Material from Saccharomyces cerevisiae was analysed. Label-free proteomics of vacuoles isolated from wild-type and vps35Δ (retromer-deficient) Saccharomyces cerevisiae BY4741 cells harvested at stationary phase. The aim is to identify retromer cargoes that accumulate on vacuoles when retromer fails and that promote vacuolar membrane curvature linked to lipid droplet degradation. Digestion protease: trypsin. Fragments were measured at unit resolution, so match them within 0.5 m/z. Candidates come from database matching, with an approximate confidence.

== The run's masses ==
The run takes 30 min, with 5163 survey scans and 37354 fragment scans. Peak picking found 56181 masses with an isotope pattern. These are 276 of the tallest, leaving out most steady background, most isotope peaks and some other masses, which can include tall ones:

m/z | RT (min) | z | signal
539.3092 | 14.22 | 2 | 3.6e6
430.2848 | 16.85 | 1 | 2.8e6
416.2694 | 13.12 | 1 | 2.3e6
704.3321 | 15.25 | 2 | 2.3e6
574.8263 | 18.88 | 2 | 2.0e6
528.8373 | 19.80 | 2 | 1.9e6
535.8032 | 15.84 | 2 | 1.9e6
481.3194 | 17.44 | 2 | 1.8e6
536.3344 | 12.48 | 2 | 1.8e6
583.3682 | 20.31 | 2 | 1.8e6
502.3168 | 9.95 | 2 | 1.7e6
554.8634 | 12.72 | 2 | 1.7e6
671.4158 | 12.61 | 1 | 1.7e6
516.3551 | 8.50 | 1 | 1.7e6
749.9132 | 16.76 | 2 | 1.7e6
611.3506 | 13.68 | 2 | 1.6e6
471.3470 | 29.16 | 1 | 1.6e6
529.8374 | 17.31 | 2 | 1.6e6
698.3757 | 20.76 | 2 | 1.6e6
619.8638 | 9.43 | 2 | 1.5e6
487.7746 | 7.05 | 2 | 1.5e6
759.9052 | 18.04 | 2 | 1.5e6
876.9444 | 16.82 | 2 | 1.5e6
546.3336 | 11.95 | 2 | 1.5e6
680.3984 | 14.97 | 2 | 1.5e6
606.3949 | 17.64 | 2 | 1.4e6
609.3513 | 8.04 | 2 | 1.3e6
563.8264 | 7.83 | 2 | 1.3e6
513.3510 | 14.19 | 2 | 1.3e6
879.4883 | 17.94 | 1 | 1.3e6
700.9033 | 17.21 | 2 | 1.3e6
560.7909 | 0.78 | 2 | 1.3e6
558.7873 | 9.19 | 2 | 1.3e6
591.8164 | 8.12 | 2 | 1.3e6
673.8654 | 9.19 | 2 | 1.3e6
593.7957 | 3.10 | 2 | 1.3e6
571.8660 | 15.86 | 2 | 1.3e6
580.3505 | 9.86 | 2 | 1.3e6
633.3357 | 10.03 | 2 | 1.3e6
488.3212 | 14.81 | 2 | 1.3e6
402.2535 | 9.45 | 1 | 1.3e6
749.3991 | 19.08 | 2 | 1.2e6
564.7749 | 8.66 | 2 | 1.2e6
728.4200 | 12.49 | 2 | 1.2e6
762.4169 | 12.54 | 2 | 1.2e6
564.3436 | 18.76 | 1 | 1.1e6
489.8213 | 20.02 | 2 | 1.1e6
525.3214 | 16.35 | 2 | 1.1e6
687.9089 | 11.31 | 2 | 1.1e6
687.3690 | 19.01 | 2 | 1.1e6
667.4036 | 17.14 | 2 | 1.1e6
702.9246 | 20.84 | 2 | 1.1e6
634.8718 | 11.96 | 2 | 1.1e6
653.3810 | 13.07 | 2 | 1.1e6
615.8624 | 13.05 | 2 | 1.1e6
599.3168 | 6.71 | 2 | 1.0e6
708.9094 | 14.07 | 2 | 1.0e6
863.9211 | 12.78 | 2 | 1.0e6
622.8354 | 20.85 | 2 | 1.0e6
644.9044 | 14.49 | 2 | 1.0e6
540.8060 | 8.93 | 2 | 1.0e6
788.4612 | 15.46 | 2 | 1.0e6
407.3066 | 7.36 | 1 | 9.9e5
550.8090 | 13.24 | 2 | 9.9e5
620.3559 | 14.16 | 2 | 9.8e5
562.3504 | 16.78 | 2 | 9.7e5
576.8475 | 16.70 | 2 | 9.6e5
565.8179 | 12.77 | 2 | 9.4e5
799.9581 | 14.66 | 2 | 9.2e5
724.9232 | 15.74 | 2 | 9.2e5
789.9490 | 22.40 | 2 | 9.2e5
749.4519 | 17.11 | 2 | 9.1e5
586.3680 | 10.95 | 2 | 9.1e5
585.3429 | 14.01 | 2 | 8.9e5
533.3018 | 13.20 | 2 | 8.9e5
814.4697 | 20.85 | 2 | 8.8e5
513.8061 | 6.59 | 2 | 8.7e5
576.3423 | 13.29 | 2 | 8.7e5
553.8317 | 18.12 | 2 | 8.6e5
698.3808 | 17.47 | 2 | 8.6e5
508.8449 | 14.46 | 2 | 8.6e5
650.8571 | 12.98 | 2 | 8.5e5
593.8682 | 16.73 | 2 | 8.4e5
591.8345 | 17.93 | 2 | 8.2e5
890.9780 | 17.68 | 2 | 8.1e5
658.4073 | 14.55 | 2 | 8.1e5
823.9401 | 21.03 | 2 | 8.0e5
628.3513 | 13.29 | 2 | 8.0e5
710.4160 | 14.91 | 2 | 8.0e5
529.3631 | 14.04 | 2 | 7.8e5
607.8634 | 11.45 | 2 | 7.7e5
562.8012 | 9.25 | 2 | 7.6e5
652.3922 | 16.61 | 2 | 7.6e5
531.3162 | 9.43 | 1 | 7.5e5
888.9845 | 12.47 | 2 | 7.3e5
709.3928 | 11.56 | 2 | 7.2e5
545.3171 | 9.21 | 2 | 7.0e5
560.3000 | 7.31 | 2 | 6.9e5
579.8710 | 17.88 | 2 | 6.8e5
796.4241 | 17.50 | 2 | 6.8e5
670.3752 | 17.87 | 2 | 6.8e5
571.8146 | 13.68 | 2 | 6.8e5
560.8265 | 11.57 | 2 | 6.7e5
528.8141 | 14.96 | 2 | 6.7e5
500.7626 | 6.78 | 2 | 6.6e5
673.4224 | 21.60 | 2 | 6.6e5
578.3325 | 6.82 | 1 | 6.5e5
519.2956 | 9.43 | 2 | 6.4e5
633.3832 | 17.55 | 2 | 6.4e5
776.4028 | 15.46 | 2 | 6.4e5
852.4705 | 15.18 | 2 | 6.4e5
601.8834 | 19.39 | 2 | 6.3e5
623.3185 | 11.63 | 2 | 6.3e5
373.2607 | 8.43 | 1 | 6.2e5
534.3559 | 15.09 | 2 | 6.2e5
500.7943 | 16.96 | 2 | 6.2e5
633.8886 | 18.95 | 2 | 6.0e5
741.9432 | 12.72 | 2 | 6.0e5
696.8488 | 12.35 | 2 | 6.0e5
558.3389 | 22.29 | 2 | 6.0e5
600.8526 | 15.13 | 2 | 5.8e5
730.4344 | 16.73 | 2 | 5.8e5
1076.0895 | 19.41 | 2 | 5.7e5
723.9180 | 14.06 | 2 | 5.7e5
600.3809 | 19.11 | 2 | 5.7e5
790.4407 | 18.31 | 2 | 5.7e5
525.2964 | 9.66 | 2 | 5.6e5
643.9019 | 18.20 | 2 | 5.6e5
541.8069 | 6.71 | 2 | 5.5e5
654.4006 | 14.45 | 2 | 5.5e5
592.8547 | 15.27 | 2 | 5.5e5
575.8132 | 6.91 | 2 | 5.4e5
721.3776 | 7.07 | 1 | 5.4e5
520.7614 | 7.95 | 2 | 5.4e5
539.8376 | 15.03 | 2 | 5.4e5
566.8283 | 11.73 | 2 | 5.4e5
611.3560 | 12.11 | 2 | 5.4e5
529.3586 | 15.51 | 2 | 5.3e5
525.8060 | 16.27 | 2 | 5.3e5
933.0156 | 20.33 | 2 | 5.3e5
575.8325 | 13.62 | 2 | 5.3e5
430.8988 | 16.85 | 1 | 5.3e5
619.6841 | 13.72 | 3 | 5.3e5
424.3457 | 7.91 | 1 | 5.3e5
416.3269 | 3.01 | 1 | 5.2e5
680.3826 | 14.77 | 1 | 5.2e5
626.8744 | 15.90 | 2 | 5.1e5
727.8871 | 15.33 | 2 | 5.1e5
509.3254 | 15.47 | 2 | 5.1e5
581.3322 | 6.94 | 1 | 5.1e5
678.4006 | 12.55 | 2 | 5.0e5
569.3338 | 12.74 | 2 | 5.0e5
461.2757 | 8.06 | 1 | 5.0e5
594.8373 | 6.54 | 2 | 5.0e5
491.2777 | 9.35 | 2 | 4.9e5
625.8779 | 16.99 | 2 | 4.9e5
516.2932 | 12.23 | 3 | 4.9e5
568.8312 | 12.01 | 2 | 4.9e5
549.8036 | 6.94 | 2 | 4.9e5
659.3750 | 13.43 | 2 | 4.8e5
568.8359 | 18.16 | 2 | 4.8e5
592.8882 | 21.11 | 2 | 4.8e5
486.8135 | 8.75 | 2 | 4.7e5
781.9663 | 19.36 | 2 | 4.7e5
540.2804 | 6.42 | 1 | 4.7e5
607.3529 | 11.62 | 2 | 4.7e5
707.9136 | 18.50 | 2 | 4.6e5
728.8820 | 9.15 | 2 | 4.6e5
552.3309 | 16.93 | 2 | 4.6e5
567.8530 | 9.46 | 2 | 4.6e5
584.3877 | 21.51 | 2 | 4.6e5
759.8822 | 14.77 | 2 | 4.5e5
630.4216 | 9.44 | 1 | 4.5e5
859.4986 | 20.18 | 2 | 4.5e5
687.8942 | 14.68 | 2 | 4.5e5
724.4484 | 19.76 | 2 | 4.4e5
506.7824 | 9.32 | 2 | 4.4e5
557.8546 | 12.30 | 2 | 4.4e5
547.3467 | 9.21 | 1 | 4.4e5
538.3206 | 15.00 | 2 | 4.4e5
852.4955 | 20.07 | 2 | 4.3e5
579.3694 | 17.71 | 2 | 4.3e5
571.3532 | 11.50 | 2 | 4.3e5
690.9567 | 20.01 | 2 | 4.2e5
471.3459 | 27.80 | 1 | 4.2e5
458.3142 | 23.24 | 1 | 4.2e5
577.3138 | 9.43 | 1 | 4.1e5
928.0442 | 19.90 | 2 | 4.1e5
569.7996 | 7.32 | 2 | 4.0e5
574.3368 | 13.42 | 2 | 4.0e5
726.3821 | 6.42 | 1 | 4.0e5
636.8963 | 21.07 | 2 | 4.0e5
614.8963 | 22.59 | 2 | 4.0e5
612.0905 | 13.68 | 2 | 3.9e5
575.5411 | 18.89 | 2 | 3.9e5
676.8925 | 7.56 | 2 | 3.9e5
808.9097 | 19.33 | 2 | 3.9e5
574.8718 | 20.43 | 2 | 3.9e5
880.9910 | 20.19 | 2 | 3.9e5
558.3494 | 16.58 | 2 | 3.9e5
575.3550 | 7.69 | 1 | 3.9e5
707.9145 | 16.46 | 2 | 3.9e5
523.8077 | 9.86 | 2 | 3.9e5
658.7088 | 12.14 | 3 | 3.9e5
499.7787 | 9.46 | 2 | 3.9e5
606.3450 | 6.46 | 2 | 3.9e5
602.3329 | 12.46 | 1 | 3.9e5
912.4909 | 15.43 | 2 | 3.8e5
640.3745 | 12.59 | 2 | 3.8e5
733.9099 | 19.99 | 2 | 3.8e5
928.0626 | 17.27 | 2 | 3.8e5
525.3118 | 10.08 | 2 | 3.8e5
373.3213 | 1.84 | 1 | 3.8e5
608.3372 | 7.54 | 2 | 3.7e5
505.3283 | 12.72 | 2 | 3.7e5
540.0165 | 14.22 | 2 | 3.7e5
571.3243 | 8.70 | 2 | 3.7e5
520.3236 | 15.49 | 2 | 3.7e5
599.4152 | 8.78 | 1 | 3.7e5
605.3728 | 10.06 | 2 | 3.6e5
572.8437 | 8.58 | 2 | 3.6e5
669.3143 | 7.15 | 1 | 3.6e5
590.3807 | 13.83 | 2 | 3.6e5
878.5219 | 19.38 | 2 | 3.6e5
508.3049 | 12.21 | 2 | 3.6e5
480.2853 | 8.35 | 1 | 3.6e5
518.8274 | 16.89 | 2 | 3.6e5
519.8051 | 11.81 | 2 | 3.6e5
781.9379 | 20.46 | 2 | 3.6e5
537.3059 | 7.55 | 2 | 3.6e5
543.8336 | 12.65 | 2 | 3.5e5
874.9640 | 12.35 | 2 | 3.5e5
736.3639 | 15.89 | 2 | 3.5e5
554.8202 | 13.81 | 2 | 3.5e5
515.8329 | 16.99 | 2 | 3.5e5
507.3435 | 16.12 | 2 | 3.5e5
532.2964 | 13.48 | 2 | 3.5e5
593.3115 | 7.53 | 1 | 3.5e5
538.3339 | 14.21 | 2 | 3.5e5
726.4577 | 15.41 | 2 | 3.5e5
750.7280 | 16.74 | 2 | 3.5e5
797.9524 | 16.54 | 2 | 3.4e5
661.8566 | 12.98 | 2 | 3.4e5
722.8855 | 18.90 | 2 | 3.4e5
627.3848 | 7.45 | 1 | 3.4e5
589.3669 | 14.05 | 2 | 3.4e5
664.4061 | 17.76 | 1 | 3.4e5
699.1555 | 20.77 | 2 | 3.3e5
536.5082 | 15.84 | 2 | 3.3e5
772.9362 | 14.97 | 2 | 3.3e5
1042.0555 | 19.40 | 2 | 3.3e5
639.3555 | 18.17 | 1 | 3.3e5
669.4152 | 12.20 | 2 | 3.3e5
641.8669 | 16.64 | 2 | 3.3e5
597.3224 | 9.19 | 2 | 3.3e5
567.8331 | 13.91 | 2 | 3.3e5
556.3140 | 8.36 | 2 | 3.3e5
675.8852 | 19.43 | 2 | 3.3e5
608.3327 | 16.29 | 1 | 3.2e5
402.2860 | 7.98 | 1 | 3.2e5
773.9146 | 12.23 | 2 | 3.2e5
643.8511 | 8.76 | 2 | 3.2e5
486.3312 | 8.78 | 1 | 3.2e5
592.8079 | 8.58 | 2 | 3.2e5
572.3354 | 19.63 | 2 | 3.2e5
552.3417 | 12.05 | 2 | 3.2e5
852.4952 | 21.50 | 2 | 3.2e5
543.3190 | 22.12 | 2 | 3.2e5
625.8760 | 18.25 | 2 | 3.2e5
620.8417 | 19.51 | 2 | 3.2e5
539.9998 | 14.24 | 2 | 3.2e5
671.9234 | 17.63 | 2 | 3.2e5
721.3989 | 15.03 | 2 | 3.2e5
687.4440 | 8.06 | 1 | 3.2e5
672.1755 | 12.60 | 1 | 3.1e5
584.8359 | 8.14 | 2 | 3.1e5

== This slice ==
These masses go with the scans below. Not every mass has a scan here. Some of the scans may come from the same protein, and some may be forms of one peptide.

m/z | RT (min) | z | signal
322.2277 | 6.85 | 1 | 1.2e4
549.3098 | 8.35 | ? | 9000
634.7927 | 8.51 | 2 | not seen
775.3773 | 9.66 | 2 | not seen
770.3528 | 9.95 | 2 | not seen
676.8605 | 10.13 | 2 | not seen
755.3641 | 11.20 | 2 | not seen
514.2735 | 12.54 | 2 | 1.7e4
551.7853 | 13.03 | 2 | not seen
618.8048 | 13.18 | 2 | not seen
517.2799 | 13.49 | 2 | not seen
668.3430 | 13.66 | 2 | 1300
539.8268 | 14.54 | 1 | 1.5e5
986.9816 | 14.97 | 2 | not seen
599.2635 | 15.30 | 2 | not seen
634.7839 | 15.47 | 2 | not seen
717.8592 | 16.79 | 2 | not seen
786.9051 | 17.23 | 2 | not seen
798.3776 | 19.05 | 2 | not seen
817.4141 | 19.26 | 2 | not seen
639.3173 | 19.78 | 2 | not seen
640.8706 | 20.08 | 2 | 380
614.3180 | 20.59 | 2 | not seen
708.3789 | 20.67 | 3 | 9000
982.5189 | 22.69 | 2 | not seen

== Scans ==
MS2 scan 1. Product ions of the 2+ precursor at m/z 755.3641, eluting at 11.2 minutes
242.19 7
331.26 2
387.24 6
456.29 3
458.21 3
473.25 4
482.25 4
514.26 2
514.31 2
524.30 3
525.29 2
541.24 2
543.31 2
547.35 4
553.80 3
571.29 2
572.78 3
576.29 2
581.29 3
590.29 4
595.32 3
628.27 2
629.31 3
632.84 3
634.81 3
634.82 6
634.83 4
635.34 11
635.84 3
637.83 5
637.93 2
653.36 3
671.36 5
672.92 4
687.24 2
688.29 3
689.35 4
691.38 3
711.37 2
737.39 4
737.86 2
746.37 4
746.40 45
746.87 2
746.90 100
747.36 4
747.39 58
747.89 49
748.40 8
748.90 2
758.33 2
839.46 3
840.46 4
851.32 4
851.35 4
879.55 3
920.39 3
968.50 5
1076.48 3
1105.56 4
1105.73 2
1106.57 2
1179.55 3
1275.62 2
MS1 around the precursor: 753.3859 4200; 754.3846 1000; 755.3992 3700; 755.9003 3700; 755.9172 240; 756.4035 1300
Explained peaks:
- y3, 331.26
- y5, 547.35
- y7, 839.46
- y8, 968.50
- y9, 1105.56
- y10++, 634.82
- y11++, 691.38
- b2, 242.19
- b5, 671.36
- b9, 1179.55
- b3-H2O, 387.24
- b4-H2O, 524.30
- b5-H2O, 653.36
- b10-NH3, 1275.62
- a4, 514.31
- p-H2O++, 746.40
Likeliest peptide: QLYHEYEESIAK (0.90)
From: Farnesyl pyrophosphate synthase (ERG20, P08524)

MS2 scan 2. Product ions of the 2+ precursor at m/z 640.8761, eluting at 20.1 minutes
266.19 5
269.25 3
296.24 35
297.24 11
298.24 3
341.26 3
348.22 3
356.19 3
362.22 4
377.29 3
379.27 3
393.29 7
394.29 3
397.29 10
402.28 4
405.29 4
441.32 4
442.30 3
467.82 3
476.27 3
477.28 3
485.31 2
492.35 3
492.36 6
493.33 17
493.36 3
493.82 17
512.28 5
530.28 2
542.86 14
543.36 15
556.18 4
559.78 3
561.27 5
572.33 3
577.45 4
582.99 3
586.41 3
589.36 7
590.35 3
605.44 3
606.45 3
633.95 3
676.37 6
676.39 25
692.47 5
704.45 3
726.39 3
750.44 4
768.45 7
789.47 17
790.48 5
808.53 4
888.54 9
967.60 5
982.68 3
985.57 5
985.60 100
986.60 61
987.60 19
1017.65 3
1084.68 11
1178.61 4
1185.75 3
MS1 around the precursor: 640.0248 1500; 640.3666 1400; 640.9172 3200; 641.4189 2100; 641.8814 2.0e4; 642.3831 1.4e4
Explained peaks:
- y4, 476.27
- y5, 589.36
- y6, 676.39
- y7, 789.47
- y8, 888.54
- y9, 985.60
- y9++, 493.33
- y10, 1084.68
- y10++, 542.86
- b3, 296.24
- b4, 393.29
- b5, 492.36
- b6, 605.44
- b7, 692.47
- y5-NH3, 572.33
- y9-H2O, 967.60
- a6, 577.45
- b4 iso1, 394.29
- y5 iso1, 590.35
- y7 iso1, 790.48
- y9 iso1, 986.60
Likeliest peptide: PVVPVLSLEEAK (0.99)
From: Tricalbin-2 (TCB2, P48231)

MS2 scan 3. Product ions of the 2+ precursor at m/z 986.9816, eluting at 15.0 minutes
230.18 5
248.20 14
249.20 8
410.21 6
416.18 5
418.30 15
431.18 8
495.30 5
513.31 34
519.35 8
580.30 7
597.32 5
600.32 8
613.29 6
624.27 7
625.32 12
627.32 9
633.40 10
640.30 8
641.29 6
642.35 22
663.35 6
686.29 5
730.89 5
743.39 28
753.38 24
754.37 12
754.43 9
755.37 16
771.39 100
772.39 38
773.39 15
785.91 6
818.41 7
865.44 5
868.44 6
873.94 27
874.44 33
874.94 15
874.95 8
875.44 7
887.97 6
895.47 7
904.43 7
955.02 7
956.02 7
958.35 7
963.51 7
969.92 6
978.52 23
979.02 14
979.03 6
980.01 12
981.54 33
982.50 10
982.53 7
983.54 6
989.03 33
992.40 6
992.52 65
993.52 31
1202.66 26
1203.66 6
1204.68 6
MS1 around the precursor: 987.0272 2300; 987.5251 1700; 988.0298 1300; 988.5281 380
Explained peaks:
- y2, 248.20
- y4, 418.30
- y5, 519.35
- y6, 633.40
- y8, 895.47
- y9, 992.52
- y11, 1202.66
- y13++, 730.89
- y16++, 873.94
- b5, 513.31
- b6, 642.35
- b7, 771.39
- b8, 868.44
- b9, 981.54
- y2-H2O, 230.18
- b5-H2O, 495.30
- b6-H2O, 624.27
- b6-NH3, 625.32
- b7-H2O, 753.38
- b9-H2O, 963.51
- a7, 743.39
- b7 iso1, 772.39
- b9 iso1, 982.50
- y9 iso1, 993.52
- y11 iso1, 1203.66
Likeliest peptide: LLNGDEEPLPDM[+15.9949]NTGITK (0.99)
From: Tricalbin-2 (TCB2, P48231)

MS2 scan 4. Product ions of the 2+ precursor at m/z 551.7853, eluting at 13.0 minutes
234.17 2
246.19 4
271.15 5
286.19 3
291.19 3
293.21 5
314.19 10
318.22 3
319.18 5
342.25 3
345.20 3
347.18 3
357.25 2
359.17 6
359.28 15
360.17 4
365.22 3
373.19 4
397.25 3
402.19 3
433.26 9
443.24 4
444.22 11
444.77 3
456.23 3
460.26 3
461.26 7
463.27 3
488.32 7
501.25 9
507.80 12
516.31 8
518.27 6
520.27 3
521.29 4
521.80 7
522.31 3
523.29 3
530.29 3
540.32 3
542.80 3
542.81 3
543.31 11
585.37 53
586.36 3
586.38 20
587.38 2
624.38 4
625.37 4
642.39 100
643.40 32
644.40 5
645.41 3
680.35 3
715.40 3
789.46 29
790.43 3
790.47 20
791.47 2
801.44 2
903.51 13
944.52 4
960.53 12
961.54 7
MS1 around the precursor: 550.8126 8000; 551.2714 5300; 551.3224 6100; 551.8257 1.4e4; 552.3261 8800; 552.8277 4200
Explained peaks:
- y2, 246.19
- y3, 359.28
- y4, 488.32
- y5, 585.37
- y6, 642.39
- y7, 789.46
- y8, 903.51
- y9, 960.53
- y10++, 516.31
- b4, 314.19
- b5, 461.26
- b6, 518.27
- y3-NH3, 342.25
- y6-H2O, 624.38
- y6-NH3, 625.37
- b5-H2O, 443.24
- b5-NH3, 444.22
- b6-NH3, 501.25
- a4, 286.19
- a5, 433.26
- y3 iso1, 360.17
- y5 iso1, 586.36
- y6 iso1, 643.40
- y7 iso1, 790.43
- y9 iso1, 961.54
Likeliest peptide: AAGNFGPELAR (0.99)
From: Sphingolipid long chain base-responsive protein LSP1 (LSP1, Q12230)

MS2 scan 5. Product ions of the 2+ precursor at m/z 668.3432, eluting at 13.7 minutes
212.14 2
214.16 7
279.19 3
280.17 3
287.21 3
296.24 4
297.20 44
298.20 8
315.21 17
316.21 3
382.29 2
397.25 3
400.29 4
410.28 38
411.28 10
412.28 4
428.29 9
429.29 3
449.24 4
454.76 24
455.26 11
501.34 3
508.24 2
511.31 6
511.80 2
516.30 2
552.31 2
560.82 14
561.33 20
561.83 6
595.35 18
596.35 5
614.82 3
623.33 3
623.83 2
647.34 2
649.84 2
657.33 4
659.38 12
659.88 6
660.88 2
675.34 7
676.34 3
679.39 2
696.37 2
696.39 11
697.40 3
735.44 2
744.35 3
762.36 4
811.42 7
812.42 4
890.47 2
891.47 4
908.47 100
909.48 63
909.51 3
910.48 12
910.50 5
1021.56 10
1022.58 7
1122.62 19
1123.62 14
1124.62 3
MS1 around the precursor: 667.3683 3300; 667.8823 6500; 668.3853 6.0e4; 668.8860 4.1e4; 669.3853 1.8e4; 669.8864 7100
Explained peaks:
- y3, 397.25
- y5, 595.35
- y6, 696.39
- y7, 811.42
- y8, 908.47
- y8++, 454.76
- y9, 1021.56
- y9++, 511.31
- y10, 1122.62
- b2, 214.16
- b3, 315.21
- b4, 428.29
- y6-NH3, 679.39
- y8-H2O, 890.47
- y8-NH3, 891.47
- b3-H2O, 297.20
- b4-H2O, 410.28
- b5-NH3, 508.24
- b6-NH3, 623.33
- a3, 287.21
- a4, 400.29
- p-H2O++, 659.38
- b4 iso1, 429.29
- y5 iso1, 596.35
- y6 iso1, 697.40
- y7 iso1, 812.42
- y8 iso1, 909.48
- y9 iso1, 1022.58
- y10 iso1, 1123.62
Likeliest peptide: NVTLPDTPTYSK (0.99)
From: Inorganic pyrophosphatase (IPP1, P00817)

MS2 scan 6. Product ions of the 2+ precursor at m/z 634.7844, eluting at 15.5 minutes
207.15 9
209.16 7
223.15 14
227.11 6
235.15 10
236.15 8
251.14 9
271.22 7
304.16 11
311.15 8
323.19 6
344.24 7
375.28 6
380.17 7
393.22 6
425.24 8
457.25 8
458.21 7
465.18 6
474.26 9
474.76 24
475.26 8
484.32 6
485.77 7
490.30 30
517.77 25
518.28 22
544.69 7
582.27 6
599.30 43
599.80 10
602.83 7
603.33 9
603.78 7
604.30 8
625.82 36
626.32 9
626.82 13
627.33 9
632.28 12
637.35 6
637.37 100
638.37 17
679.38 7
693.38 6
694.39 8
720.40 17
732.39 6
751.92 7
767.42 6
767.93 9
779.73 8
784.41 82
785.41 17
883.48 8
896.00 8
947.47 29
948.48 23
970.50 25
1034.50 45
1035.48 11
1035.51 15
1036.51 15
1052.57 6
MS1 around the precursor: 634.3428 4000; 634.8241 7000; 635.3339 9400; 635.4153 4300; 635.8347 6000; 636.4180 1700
Explained peaks:
- y3, 375.28
- y4, 490.30
- y5, 637.37
- y6, 784.41
- y7, 947.47
- y7++, 474.26
- y8, 1034.50
- y8++, 517.77
- y9++, 599.30
- b2, 235.15
- b5, 632.28
- y2-NH3, 271.22
- y6-NH3, 767.42
- b3-H2O, 304.16
- a2, 207.15
- a4, 457.25
- p-H2O++, 625.82
- y5 iso1, 638.37
- y6 iso1, 785.41
- y8 iso1, 1035.48
Likeliest peptide: AYSYM[+15.9949]FDSLR (0.99)
From: Sphingolipid long chain base-responsive protein LSP1 (LSP1, Q12230)

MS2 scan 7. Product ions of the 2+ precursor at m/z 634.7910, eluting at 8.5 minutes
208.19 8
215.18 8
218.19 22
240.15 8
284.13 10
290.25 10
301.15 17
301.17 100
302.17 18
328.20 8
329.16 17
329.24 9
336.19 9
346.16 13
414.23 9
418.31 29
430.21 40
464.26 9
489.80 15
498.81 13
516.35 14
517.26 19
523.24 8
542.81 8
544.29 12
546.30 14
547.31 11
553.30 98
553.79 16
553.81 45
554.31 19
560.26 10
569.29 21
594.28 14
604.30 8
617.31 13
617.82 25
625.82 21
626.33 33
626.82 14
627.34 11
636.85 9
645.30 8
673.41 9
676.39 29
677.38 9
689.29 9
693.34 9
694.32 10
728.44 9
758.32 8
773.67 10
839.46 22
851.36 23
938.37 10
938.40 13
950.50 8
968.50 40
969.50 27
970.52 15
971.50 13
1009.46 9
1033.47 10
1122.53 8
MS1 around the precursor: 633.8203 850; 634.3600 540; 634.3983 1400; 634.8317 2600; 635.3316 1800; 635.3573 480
Relative to scan 1, the neutral mass is about 241.15 Da lighter. Shared peaks include scan 1's y5, y7 and y8. Moved by the same mass: scan 1's b5 to 430.21 (b3 here), b9 to 938.40 (b7 here).
Explained peaks:
- y2, 218.19
- y4, 418.31
- y5, 547.31
- y6, 676.39
- y7, 839.46
- y8, 968.50
- y9++, 553.30
- b2, 301.17
- b3, 430.21
- b6, 851.36
- b7, 938.40
- b9, 1122.53
- y8-H2O, 950.50
- b8-H2O, 1033.47
- a5, 694.32
- p-H2O++, 625.82
- y6 iso1, 677.38
- y8 iso1, 969.50
Likeliest peptide: YHEYEESIAK (0.99)
From: Farnesyl pyrophosphate synthase (ERG20, P08524)

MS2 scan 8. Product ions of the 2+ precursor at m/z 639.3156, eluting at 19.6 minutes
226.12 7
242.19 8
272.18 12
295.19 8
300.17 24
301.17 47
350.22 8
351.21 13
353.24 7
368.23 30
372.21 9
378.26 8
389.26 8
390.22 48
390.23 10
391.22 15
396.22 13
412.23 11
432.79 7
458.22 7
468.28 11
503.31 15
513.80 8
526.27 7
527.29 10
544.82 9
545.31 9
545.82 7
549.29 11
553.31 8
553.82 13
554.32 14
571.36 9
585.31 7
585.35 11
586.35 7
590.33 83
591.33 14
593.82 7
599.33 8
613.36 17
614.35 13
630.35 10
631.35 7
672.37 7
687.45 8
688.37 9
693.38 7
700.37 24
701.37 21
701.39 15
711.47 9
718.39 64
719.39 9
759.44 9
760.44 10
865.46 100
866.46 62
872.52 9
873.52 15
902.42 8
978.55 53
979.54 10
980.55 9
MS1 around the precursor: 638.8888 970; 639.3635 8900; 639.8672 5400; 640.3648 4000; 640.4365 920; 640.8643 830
Explained peaks:
- y3, 390.22
- y4, 503.31
- y5, 590.33
- y6, 718.39
- y7, 865.46
- y8, 978.55
- y9++, 553.82
- b3, 300.17
- b6, 688.37
- y3-H2O, 372.21
- y6-H2O, 700.37
- b4-NH3, 396.22
- a3, 272.18
- p-H2O++, 630.35
- y5 iso1, 591.33
- y6 iso1, 719.39
- y7 iso1, 866.46
- y8 iso1, 979.54
Likeliest peptide: GNQIFQSLHSF (0.99)
From: UPF0674 endoplasmic reticulum membrane protein YNR021W (YNR021W, P53723)

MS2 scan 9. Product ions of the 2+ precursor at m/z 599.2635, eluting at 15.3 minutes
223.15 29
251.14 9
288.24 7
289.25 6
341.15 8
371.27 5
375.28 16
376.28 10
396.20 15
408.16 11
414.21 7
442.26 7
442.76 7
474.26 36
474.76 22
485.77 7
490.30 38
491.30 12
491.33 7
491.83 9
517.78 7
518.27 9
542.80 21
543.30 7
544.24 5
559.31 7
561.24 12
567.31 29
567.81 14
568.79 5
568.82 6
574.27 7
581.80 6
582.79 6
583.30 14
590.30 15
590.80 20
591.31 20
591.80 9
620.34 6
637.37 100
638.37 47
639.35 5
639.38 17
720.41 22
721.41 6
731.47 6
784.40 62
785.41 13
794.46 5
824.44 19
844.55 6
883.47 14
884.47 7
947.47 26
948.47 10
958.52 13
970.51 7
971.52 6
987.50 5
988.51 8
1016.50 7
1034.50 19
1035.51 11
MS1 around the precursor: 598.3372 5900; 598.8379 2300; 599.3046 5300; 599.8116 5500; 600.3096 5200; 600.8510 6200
Against scan 6, this peptide measures about 71.04 Da lighter. Recurring here: scan 6's y3, y4, y5, y6, y7, y7++, y8 and y8++. Moved by the same mass: that scan's b5 to 561.24 (b4 here).
Explained peaks:
- y2, 288.24
- y3, 375.28
- y4, 490.30
- y5, 637.37
- y6, 784.40
- y7, 947.47
- y7++, 474.26
- y8, 1034.50
- y8++, 517.78
- b2, 251.14
- b3, 414.21
- b4, 561.24
- y5-NH3, 620.34
- y8-H2O, 1016.50
- b3-H2O, 396.20
- b4-H2O, 543.30
- a2, 223.15
- p-H2O++, 590.30
- y4 iso1, 491.30
- y5 iso1, 638.37
- y6 iso1, 785.41
- y7 iso1, 948.47
- y8 iso1, 1035.51
Likeliest peptide: YSYM[+15.9949]FDSLR (0.99)
From: Sphingolipid long chain base-responsive protein LSP1 (LSP1, Q12230)

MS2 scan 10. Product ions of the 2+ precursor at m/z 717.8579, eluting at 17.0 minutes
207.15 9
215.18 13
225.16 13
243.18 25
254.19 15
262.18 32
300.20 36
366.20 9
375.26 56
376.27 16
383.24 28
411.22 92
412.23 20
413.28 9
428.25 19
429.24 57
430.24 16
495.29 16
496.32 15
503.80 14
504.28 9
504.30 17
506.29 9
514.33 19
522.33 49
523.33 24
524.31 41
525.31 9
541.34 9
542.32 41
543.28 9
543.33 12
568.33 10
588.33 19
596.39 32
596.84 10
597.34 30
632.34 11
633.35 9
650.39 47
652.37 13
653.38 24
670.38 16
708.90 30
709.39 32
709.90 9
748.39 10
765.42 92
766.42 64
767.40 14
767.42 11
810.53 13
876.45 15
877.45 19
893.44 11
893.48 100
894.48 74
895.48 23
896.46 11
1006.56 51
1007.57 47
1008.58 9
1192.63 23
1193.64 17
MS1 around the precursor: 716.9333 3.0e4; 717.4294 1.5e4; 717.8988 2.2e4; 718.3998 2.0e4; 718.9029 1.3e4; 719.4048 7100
Explained peaks:
- y2, 262.18
- y3, 375.26
- y4, 522.33
- y5, 650.39
- y6, 765.42
- y6++, 383.24
- y7, 893.48
- y8, 1006.56
- y8++, 503.80
- y9++, 568.33
- y10, 1192.63
- y10++, 596.84
- b2, 243.18
- b3, 300.20
- b4, 429.24
- b5, 542.32
- b6, 670.38
- y5-H2O, 632.34
- y6-NH3, 748.39
- y7-NH3, 876.45
- b2-H2O, 225.16
- b4-H2O, 411.22
- b5-H2O, 524.31
- b6-H2O, 652.37
- a2, 215.18
- a5, 514.33
- b6-NH3 or y11++, 653.38
- p-H2O++, 708.90
- y3 iso1, 376.27
- b4-H2O iso1, 412.23
- b4 iso1, 430.24
- b5-H2O iso1, 525.31
- b5 iso1, 543.28
- y10 iso1, 1193.64
Likeliest peptide: ELGELQDQFIDK (0.99)
From: Sphingolipid long chain base-responsive protein LSP1 (LSP1, Q12230)

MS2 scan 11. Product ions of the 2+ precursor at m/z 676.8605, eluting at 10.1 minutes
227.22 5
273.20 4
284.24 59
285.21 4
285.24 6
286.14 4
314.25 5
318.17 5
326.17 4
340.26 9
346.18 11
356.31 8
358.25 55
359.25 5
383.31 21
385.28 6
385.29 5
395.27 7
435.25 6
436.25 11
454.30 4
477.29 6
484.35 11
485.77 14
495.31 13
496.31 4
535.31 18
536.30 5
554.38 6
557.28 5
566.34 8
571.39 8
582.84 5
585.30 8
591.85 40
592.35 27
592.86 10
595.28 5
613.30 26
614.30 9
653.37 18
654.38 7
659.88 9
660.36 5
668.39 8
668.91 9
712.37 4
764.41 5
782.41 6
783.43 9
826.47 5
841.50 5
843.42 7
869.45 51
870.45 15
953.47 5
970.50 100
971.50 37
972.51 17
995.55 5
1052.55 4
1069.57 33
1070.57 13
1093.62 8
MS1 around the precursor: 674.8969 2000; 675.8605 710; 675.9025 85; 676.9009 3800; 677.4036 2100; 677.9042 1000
Explained peaks:
- y3, 358.25
- y4, 495.31
- y5, 566.34
- y6, 653.37
- y7, 782.41
- y8, 869.45
- y8++, 435.25
- y9, 970.50
- y9++, 485.77
- y10, 1069.57
- y10++, 535.31
- y11++, 591.85
- b3, 284.24
- b4, 383.31
- b5, 484.35
- b6, 571.39
- b10, 995.55
- y3-H2O, 340.26
- y4-H2O, 477.29
- y7-H2O, 764.41
- y9-NH3, 953.47
- y10-NH3, 1052.55
- y3 iso1, 359.25
- y4 iso1, 496.31
- y6 iso1, 654.38
- y8 iso1, 870.45
- y9 iso1, 971.50
- y10 iso1, 1070.57
Likeliest peptide: GILVTSESAHPNK (0.99)
From: UPF0674 endoplasmic reticulum membrane protein YNR021W (YNR021W, P53723)

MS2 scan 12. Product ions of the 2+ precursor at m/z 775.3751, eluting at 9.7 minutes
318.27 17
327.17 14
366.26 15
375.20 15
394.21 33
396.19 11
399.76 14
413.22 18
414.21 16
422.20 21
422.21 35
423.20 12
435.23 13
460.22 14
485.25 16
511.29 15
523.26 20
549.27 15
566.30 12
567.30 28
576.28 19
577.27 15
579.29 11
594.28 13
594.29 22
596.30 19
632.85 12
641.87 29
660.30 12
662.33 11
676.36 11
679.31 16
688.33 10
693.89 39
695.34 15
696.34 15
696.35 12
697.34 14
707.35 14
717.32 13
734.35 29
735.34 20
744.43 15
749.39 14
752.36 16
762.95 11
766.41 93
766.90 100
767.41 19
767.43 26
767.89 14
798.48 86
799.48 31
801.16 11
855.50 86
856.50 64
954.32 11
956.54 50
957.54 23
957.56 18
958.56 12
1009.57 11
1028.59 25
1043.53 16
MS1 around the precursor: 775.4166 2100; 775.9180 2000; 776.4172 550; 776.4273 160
Explained peaks:
- y7, 798.48
- y7++, 399.76
- y8, 855.50
- y9, 956.54
- y14++, 693.89
- b4, 422.21
- b5, 523.26
- b6, 594.29
- b7, 695.34
- b8, 752.36
- y10-H2O, 1009.57
- b6-H2O, 576.28
- b8-H2O, 734.35
- a4, 394.21
- a6, 566.30
- p-H2O++, 766.41
- b4 iso1, 423.20
- y7 iso1, 799.48
- y9 iso1, 957.54
Likeliest peptide: YSGNTATGPPQDTIK (0.90)
From: Protein HBT1 (HBT1, Q07653)

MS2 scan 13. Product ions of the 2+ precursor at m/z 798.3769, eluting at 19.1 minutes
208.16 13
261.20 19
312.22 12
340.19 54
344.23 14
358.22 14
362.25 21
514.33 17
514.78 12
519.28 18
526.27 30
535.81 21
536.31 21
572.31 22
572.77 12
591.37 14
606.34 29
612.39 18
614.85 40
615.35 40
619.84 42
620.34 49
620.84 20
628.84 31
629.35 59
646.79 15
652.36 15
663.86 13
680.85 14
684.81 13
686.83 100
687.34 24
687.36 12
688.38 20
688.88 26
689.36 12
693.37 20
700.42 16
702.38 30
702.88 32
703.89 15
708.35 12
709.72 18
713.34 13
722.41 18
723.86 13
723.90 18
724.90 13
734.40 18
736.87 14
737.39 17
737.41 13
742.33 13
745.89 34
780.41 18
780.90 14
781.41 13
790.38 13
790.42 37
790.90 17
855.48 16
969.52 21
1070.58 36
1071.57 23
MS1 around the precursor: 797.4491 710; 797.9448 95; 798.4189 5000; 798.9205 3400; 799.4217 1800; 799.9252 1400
Explained peaks:
- y3, 340.19
- y4, 526.27
- b2, 261.20
- b3, 362.25
- b7, 855.48
- b8, 969.52
- b9, 1070.58
- b10++, 628.84
- b11++, 702.38
- b12++, 745.89
- b3-H2O, 344.23
- b5-H2O, 572.31
- b9 iso1, 1071.57
Likeliest peptide: IFTVEHQNTWFSS (0.99)
From: UPF0674 endoplasmic reticulum membrane protein YNR021W (YNR021W, P53723)

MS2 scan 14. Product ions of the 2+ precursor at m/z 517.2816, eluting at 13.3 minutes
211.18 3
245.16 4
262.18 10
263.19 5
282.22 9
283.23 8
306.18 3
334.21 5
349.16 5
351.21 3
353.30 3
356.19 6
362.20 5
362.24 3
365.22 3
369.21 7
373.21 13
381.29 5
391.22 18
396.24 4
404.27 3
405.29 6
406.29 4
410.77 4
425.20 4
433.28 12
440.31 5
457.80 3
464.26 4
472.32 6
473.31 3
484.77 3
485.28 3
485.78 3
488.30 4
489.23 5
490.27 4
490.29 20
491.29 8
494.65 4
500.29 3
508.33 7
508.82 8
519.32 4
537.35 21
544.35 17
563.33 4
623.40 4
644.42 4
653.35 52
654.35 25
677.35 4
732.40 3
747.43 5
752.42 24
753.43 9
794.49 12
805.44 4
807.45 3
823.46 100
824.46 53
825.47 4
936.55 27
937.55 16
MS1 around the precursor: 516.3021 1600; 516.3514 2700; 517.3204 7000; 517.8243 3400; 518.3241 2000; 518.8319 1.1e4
Explained peaks:
- y2, 262.18
- y3, 391.22
- y4, 490.29
- y5, 653.35
- y6, 752.42
- y7, 823.46
- y8, 936.55
- b2, 211.18
- b3, 282.22
- b4, 381.29
- b5, 544.35
- y2-NH3, 245.16
- y3-H2O, 373.21
- y4-H2O, 472.32
- y7-H2O, 805.44
- a4, 353.30
- y4 iso1, 491.29
- y5 iso1, 654.35
- y6 iso1, 753.43
- y7 iso1, 824.46
- y8 iso1, 937.55
Likeliest peptide: PIAVYVEDK (0.99)
From: Dihydrolipoyllysine-residue acetyltransferase component of pyruvate dehydrogenase complex, mitochondrial (LAT1, P12695)

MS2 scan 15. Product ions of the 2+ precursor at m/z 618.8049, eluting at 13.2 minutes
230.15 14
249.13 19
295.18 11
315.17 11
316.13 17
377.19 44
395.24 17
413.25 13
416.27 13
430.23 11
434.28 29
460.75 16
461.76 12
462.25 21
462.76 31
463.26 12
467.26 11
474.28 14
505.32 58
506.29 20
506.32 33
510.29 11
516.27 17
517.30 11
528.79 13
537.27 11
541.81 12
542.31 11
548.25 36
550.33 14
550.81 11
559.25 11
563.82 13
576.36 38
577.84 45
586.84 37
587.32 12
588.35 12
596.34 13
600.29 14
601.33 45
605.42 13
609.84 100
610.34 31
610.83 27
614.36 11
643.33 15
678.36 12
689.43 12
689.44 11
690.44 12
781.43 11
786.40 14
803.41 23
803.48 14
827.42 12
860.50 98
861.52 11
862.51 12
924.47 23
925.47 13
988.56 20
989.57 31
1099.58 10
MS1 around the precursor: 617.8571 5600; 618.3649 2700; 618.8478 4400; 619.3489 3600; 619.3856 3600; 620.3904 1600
Explained peaks:
- y4, 505.32
- y5, 576.36
- y6, 689.43
- y7, 803.48
- y8, 860.50
- y9, 988.56
- b2, 249.13
- b3, 377.19
- b5, 548.25
- b9, 989.57
- y2-H2O, 230.15
- b6-H2O, 643.33
- y3-H2O or b4-H2O, 416.27
- y3 or b4, 434.28
- b8-NH3 or y7-NH3, 786.40
- p-H2O++, 609.84
- y4 iso1, 506.29
- y8 iso1, 861.52
Likeliest peptide: M[+15.9949]TQGNLAAWTK (0.99)
From: Dihydrolipoyllysine-residue acetyltransferase component of pyruvate dehydrogenase complex, mitochondrial (LAT1, P12695)

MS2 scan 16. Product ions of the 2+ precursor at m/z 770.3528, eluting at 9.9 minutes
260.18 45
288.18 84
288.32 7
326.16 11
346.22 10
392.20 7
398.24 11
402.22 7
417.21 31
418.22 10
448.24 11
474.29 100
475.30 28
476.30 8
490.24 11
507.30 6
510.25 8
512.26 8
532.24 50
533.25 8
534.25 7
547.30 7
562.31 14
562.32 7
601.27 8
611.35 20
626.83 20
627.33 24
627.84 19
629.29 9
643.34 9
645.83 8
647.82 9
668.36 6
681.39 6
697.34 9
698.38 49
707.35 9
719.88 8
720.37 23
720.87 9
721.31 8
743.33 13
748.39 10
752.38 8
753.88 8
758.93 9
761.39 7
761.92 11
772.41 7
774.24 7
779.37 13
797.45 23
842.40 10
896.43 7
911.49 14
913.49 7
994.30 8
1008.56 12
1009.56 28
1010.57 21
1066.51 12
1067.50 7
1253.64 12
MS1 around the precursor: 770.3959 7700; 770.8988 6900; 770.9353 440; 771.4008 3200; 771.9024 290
Explained peaks:
- y4, 474.29
- y5, 611.35
- y6, 698.38
- y7, 797.45
- y8, 911.49
- y9, 1008.56
- y10++, 562.31
- y11++, 626.83
- y12++, 719.88
- b2, 288.18
- b3, 417.21
- b4, 532.24
- b5, 629.29
- b6, 743.33
- b7, 842.40
- b9, 1066.51
- b12++, 697.34
- y6-NH3, 681.39
- a2, 260.18
- a5, 601.27
- p-H2O++, 761.39
- b3 iso1, 418.22
- y4 iso1, 475.30
- b4 iso1, 533.25
- b9 iso1, 1067.50
Likeliest peptide: TWEDPNVSHPETK (0.99)
From: Inorganic pyrophosphatase (IPP1, P00817)

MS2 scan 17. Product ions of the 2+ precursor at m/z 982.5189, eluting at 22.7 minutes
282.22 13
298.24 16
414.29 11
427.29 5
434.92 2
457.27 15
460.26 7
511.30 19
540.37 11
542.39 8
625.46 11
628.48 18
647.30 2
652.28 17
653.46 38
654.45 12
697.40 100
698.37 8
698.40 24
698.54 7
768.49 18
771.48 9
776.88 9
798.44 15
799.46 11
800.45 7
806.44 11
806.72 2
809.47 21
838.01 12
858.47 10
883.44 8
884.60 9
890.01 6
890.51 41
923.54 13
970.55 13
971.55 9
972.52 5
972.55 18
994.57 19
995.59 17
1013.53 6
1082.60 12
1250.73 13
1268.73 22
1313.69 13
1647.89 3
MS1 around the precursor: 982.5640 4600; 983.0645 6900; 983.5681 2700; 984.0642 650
Explained peaks:
- y4, 414.29
- y7, 697.40
- y8, 798.44
- y10, 994.57
- y17++, 890.51
- b3, 298.24
- b4, 427.29
- b5, 540.37
- b6, 653.46
- b7, 768.49
- b8, 883.44
- b9, 970.55
- y13-H2O++, 647.30
- a6, 625.46
- b6 iso1, 654.45
- y7 iso1, 698.37
- b9 iso1, 971.55
Likeliest peptide: ALLELLDDSPVTPGEARPA (0.99)
From: Sphingolipid long chain base-responsive protein LSP1 (LSP1, Q12230)

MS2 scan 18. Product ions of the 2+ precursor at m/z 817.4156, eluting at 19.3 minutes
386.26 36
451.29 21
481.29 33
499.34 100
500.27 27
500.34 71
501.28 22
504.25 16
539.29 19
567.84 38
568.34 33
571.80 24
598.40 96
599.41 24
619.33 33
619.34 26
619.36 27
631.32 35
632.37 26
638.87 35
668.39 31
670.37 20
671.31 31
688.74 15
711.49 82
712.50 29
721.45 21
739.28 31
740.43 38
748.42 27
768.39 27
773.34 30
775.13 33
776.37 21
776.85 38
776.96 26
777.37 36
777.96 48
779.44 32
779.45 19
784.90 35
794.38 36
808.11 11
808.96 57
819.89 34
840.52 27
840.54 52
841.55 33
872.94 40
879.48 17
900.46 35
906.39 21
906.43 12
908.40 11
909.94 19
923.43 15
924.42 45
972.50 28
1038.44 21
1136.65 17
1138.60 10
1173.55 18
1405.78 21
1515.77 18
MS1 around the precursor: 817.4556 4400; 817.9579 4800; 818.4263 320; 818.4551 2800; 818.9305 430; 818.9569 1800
Explained peaks:
- y3, 386.26
- y4, 499.34
- y5, 598.40
- y6, 711.49
- y7, 840.54
- y9++, 567.84
- b4, 500.27
- b6, 794.38
- b7, 923.43
- y4-H2O, 481.29
- b6-NH3, 777.37
- b7-NH3, 906.39
- a5, 619.33
- y5 iso1, 599.41
- y6 iso1, 712.50
- y7 iso1, 841.55
Likeliest peptide: QLEEFM[+15.9949]EIVIRPN (0.99)
From: UPF0674 endoplasmic reticulum membrane protein YNR021W (YNR021W, P53723)

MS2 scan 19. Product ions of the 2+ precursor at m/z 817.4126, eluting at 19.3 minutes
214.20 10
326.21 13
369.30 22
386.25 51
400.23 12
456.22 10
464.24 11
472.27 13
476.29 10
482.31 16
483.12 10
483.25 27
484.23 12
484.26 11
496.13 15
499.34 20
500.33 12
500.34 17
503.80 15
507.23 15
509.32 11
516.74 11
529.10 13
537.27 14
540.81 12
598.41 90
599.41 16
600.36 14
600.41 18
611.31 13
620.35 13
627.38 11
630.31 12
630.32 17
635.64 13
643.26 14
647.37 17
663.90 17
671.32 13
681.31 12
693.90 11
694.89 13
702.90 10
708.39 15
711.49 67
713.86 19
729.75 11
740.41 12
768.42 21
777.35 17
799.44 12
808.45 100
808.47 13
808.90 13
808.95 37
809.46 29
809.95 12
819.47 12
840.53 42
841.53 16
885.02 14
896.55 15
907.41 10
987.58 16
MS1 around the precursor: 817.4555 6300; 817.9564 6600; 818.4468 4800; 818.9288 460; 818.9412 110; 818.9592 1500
The same precursor as scan 18 and at about the same time. Recurring here: that scan's y3, y4, y5, y6 and y7.
Explained peaks:
- y3, 386.25
- y4, 499.34
- y5, 598.41
- y6, 711.49
- y7, 840.53
- y8, 987.58
- b5, 647.37
- b4-NH3, 483.25
- b5-NH3, 630.32
- b6-NH3, 777.35
- a2, 214.20
- a4, 472.27
- b4-H2O or y4-NH3, 482.31
- p-H2O++, 808.45
- b4-NH3 iso1, 484.23
- y5 iso1, 599.41
- y7 iso1, 841.53
Likeliest peptide: QLEEFM[+15.9949]EIVIRPN (0.99)
From: UPF0674 endoplasmic reticulum membrane protein YNR021W (YNR021W, P53723)

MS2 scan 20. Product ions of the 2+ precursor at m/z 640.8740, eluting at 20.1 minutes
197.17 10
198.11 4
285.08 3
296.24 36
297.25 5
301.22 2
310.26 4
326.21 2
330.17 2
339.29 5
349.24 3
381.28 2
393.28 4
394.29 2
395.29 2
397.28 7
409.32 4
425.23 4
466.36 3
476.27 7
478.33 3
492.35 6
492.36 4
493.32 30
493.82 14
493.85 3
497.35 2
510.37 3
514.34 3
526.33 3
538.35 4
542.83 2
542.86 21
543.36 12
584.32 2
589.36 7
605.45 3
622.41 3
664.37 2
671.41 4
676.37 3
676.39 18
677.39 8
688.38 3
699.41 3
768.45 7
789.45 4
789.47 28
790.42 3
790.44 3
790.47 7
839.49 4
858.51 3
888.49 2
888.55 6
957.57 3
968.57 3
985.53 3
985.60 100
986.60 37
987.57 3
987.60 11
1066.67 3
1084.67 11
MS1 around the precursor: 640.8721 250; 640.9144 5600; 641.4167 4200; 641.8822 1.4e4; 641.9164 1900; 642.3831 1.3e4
Same precursor as scan 2 and at about the same time. The peaks in common include scan 2's y5, y6, y7, y8, y9, y9++, y10 and y10++.
Explained peaks:
- y4, 476.27
- y5, 589.36
- y6, 676.39
- y7, 789.47
- y8, 888.55
- y9, 985.60
- y9++, 493.32
- y10, 1084.67
- y10++, 542.86
- b2, 197.17
- b3, 296.24
- b4, 393.28
- b5, 492.35
- b6, 605.45
- y9-NH3, 968.57
- y10-H2O, 1066.67
- y6 iso1, 677.39
- y7 iso1, 790.42
- y9 iso1, 986.60
Likeliest peptide: PVVPVLSLEEAK (0.99)
From: Tricalbin-2 (TCB2, P48231)

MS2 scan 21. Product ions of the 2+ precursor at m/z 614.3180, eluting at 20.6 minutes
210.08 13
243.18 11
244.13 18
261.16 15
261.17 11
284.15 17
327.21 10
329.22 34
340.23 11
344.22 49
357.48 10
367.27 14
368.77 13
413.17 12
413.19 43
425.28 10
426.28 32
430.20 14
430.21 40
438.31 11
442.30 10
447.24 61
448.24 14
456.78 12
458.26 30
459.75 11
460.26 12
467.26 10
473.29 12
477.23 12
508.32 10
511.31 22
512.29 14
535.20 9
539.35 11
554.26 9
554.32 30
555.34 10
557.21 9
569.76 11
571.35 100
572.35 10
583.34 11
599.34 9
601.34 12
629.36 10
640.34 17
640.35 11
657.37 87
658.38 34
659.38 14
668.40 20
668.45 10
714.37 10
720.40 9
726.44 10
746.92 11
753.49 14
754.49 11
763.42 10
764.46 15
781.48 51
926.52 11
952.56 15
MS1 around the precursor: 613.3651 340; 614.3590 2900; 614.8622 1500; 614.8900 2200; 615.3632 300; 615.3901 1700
Explained peaks:
- y2, 261.16
- y3, 447.24
- y5, 657.37
- b2, 243.18
- b3, 344.22
- b5, 571.35
- b6, 668.40
- b7, 781.48
- y2-NH3, 244.13
- y3-NH3, 430.21
- b5-NH3, 554.32
- b7-H2O, 763.42
- b7-NH3, 764.46
- y5-NH3 or a6, 640.35
- y3 iso1, 448.24
- b5-NH3 iso1, 555.34
- b5 iso1, 572.35
- y5 iso1, 658.38
Likeliest peptide: IETLNPIWNQ (0.90)
From: Tricalbin-2 (TCB2, P48231)

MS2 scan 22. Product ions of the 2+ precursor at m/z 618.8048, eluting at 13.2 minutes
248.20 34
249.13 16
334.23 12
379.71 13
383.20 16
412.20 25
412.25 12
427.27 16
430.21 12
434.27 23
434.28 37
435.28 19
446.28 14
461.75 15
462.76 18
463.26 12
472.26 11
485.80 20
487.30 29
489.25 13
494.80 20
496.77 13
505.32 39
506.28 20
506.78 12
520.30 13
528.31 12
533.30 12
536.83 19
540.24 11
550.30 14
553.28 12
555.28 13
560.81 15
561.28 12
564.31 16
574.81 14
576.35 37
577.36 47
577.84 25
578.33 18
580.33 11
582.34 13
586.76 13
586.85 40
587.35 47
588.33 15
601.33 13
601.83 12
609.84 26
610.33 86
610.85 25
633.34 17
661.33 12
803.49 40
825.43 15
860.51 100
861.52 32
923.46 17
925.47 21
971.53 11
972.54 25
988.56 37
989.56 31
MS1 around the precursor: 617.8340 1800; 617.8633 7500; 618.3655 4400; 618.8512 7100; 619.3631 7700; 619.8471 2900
Same precursor as scan 15 and at about the same time. The peaks in common include scan 15's b2, y4, y5, y7, y8 and y9.
Explained peaks:
- y2, 248.20
- y3, 434.28
- y4, 505.32
- y5, 576.35
- y7, 803.49
- y8, 860.51
- y9, 988.56
- y9++, 494.80
- b2, 249.13
- b6, 661.33
- y4-H2O, 487.30
- b9-H2O or y9-NH3, 971.53
- p-H2O++, 609.84
- y8 iso1, 861.52
Likeliest peptide: M[+15.9949]TQGNLAAWTK (0.99)
From: Dihydrolipoyllysine-residue acetyltransferase component of pyruvate dehydrogenase complex, mitochondrial (LAT1, P12695)

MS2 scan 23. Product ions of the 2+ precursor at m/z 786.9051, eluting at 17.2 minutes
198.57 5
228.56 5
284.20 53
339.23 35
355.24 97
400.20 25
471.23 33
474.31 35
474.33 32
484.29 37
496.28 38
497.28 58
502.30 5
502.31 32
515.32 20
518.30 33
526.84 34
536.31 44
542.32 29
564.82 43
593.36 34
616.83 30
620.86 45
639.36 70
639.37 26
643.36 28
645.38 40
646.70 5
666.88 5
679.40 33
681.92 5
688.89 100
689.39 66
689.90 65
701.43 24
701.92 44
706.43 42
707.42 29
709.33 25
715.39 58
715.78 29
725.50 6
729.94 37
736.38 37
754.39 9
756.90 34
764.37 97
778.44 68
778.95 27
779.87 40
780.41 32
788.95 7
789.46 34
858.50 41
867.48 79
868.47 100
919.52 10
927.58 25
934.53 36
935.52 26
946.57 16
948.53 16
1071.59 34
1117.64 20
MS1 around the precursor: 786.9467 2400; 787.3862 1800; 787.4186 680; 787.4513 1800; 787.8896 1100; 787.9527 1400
Explained peaks:
- y4, 496.28
- y6, 706.43
- y8, 934.53
- y9, 1071.59
- y9++, 536.31
- y11++, 645.38
- y12++, 688.89
- b3, 284.20
- b4, 355.24
- b5, 502.31
- b6, 639.36
- b7, 754.39
- b8, 867.48
- b5-H2O, 484.29
- b7-H2O, 736.38
- b9-H2O, 946.57
- y8 iso1, 935.52
Likeliest peptide: PVSAFHDIPLYADK (0.99)
From: Inorganic pyrophosphatase (IPP1, P00817)

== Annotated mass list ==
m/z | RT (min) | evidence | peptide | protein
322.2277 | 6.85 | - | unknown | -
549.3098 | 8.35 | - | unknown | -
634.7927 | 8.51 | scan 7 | YHEYEESIAK | ERG20
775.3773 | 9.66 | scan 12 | YSGNTATGPPQDTIK | HBT1
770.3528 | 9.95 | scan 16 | TWEDPNVSHPETK | IPP1
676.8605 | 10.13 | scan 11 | GILVTSESAHPNK | YNR021W
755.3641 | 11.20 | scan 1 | QLYHEYEESIAK | ERG20
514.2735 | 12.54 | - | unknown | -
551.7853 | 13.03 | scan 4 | AAGNFGPELAR | LSP1
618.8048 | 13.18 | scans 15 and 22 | M[+15.9949]TQGNLAAWTK | LAT1
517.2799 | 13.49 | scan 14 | PIAVYVEDK | LAT1
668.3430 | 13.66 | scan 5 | NVTLPDTPTYSK | IPP1
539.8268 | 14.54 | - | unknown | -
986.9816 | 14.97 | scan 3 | LLNGDEEPLPDM[+15.9949]NTGITK | TCB2
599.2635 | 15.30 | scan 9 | YSYM[+15.9949]FDSLR | LSP1
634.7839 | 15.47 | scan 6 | AYSYM[+15.9949]FDSLR | LSP1
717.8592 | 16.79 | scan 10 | ELGELQDQFIDK | LSP1
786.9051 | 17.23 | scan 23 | PVSAFHDIPLYADK | IPP1
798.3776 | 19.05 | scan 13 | IFTVEHQNTWFSS | YNR021W
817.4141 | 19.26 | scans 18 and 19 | QLEEFM[+15.9949]EIVIRPN | YNR021W
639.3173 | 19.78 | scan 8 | GNQIFQSLHSF | YNR021W
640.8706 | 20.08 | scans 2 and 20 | PVVPVLSLEEAK | TCB2
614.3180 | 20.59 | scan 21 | IETLNPIWNQ | TCB2
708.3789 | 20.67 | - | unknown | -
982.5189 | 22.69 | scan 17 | ALLELLDDSPVTPGEARPA | LSP1

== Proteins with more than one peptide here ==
- Scans 1 and 7: 2 peptides of Farnesyl pyrophosphate synthase (ERG20, P08524). These scans cover residues 309-320 of its 352 residues.
- Scans 2, 3, 20 and 21: 3 peptides of Tricalbin-2 (TCB2, P48231). These scans cover residues 507-524, 691-700 and 779-790 of its 1178 residues.
- Scans 4, 6, 9, 10 and 17: 5 peptides of Sphingolipid long chain base-responsive protein LSP1 (LSP1, Q12230). These scans cover residues 46-56, 110-121, 198-207 and 222-240 of its 341 residues.
- Scans 5, 16 and 23: 3 peptides of Inorganic pyrophosphatase (IPP1, P00817). These scans cover residues 26-39, 100-112 and 245-256 of its 287 residues.
- Scans 8, 11, 13, 18 and 19: 4 peptides of UPF0674 endoplasmic reticulum membrane protein YNR021W (YNR021W, P53723). These scans cover residues 73-83, 102-114 and 157-182 of its 404 residues.
- Scans 14, 15 and 22: 2 peptides of Dihydrolipoyllysine-residue acetyltransferase component of pyruvate dehydrogenase complex, mitochondrial (LAT1, P12695). These scans cover residues 46-56 and 105-113 of its 482 residues.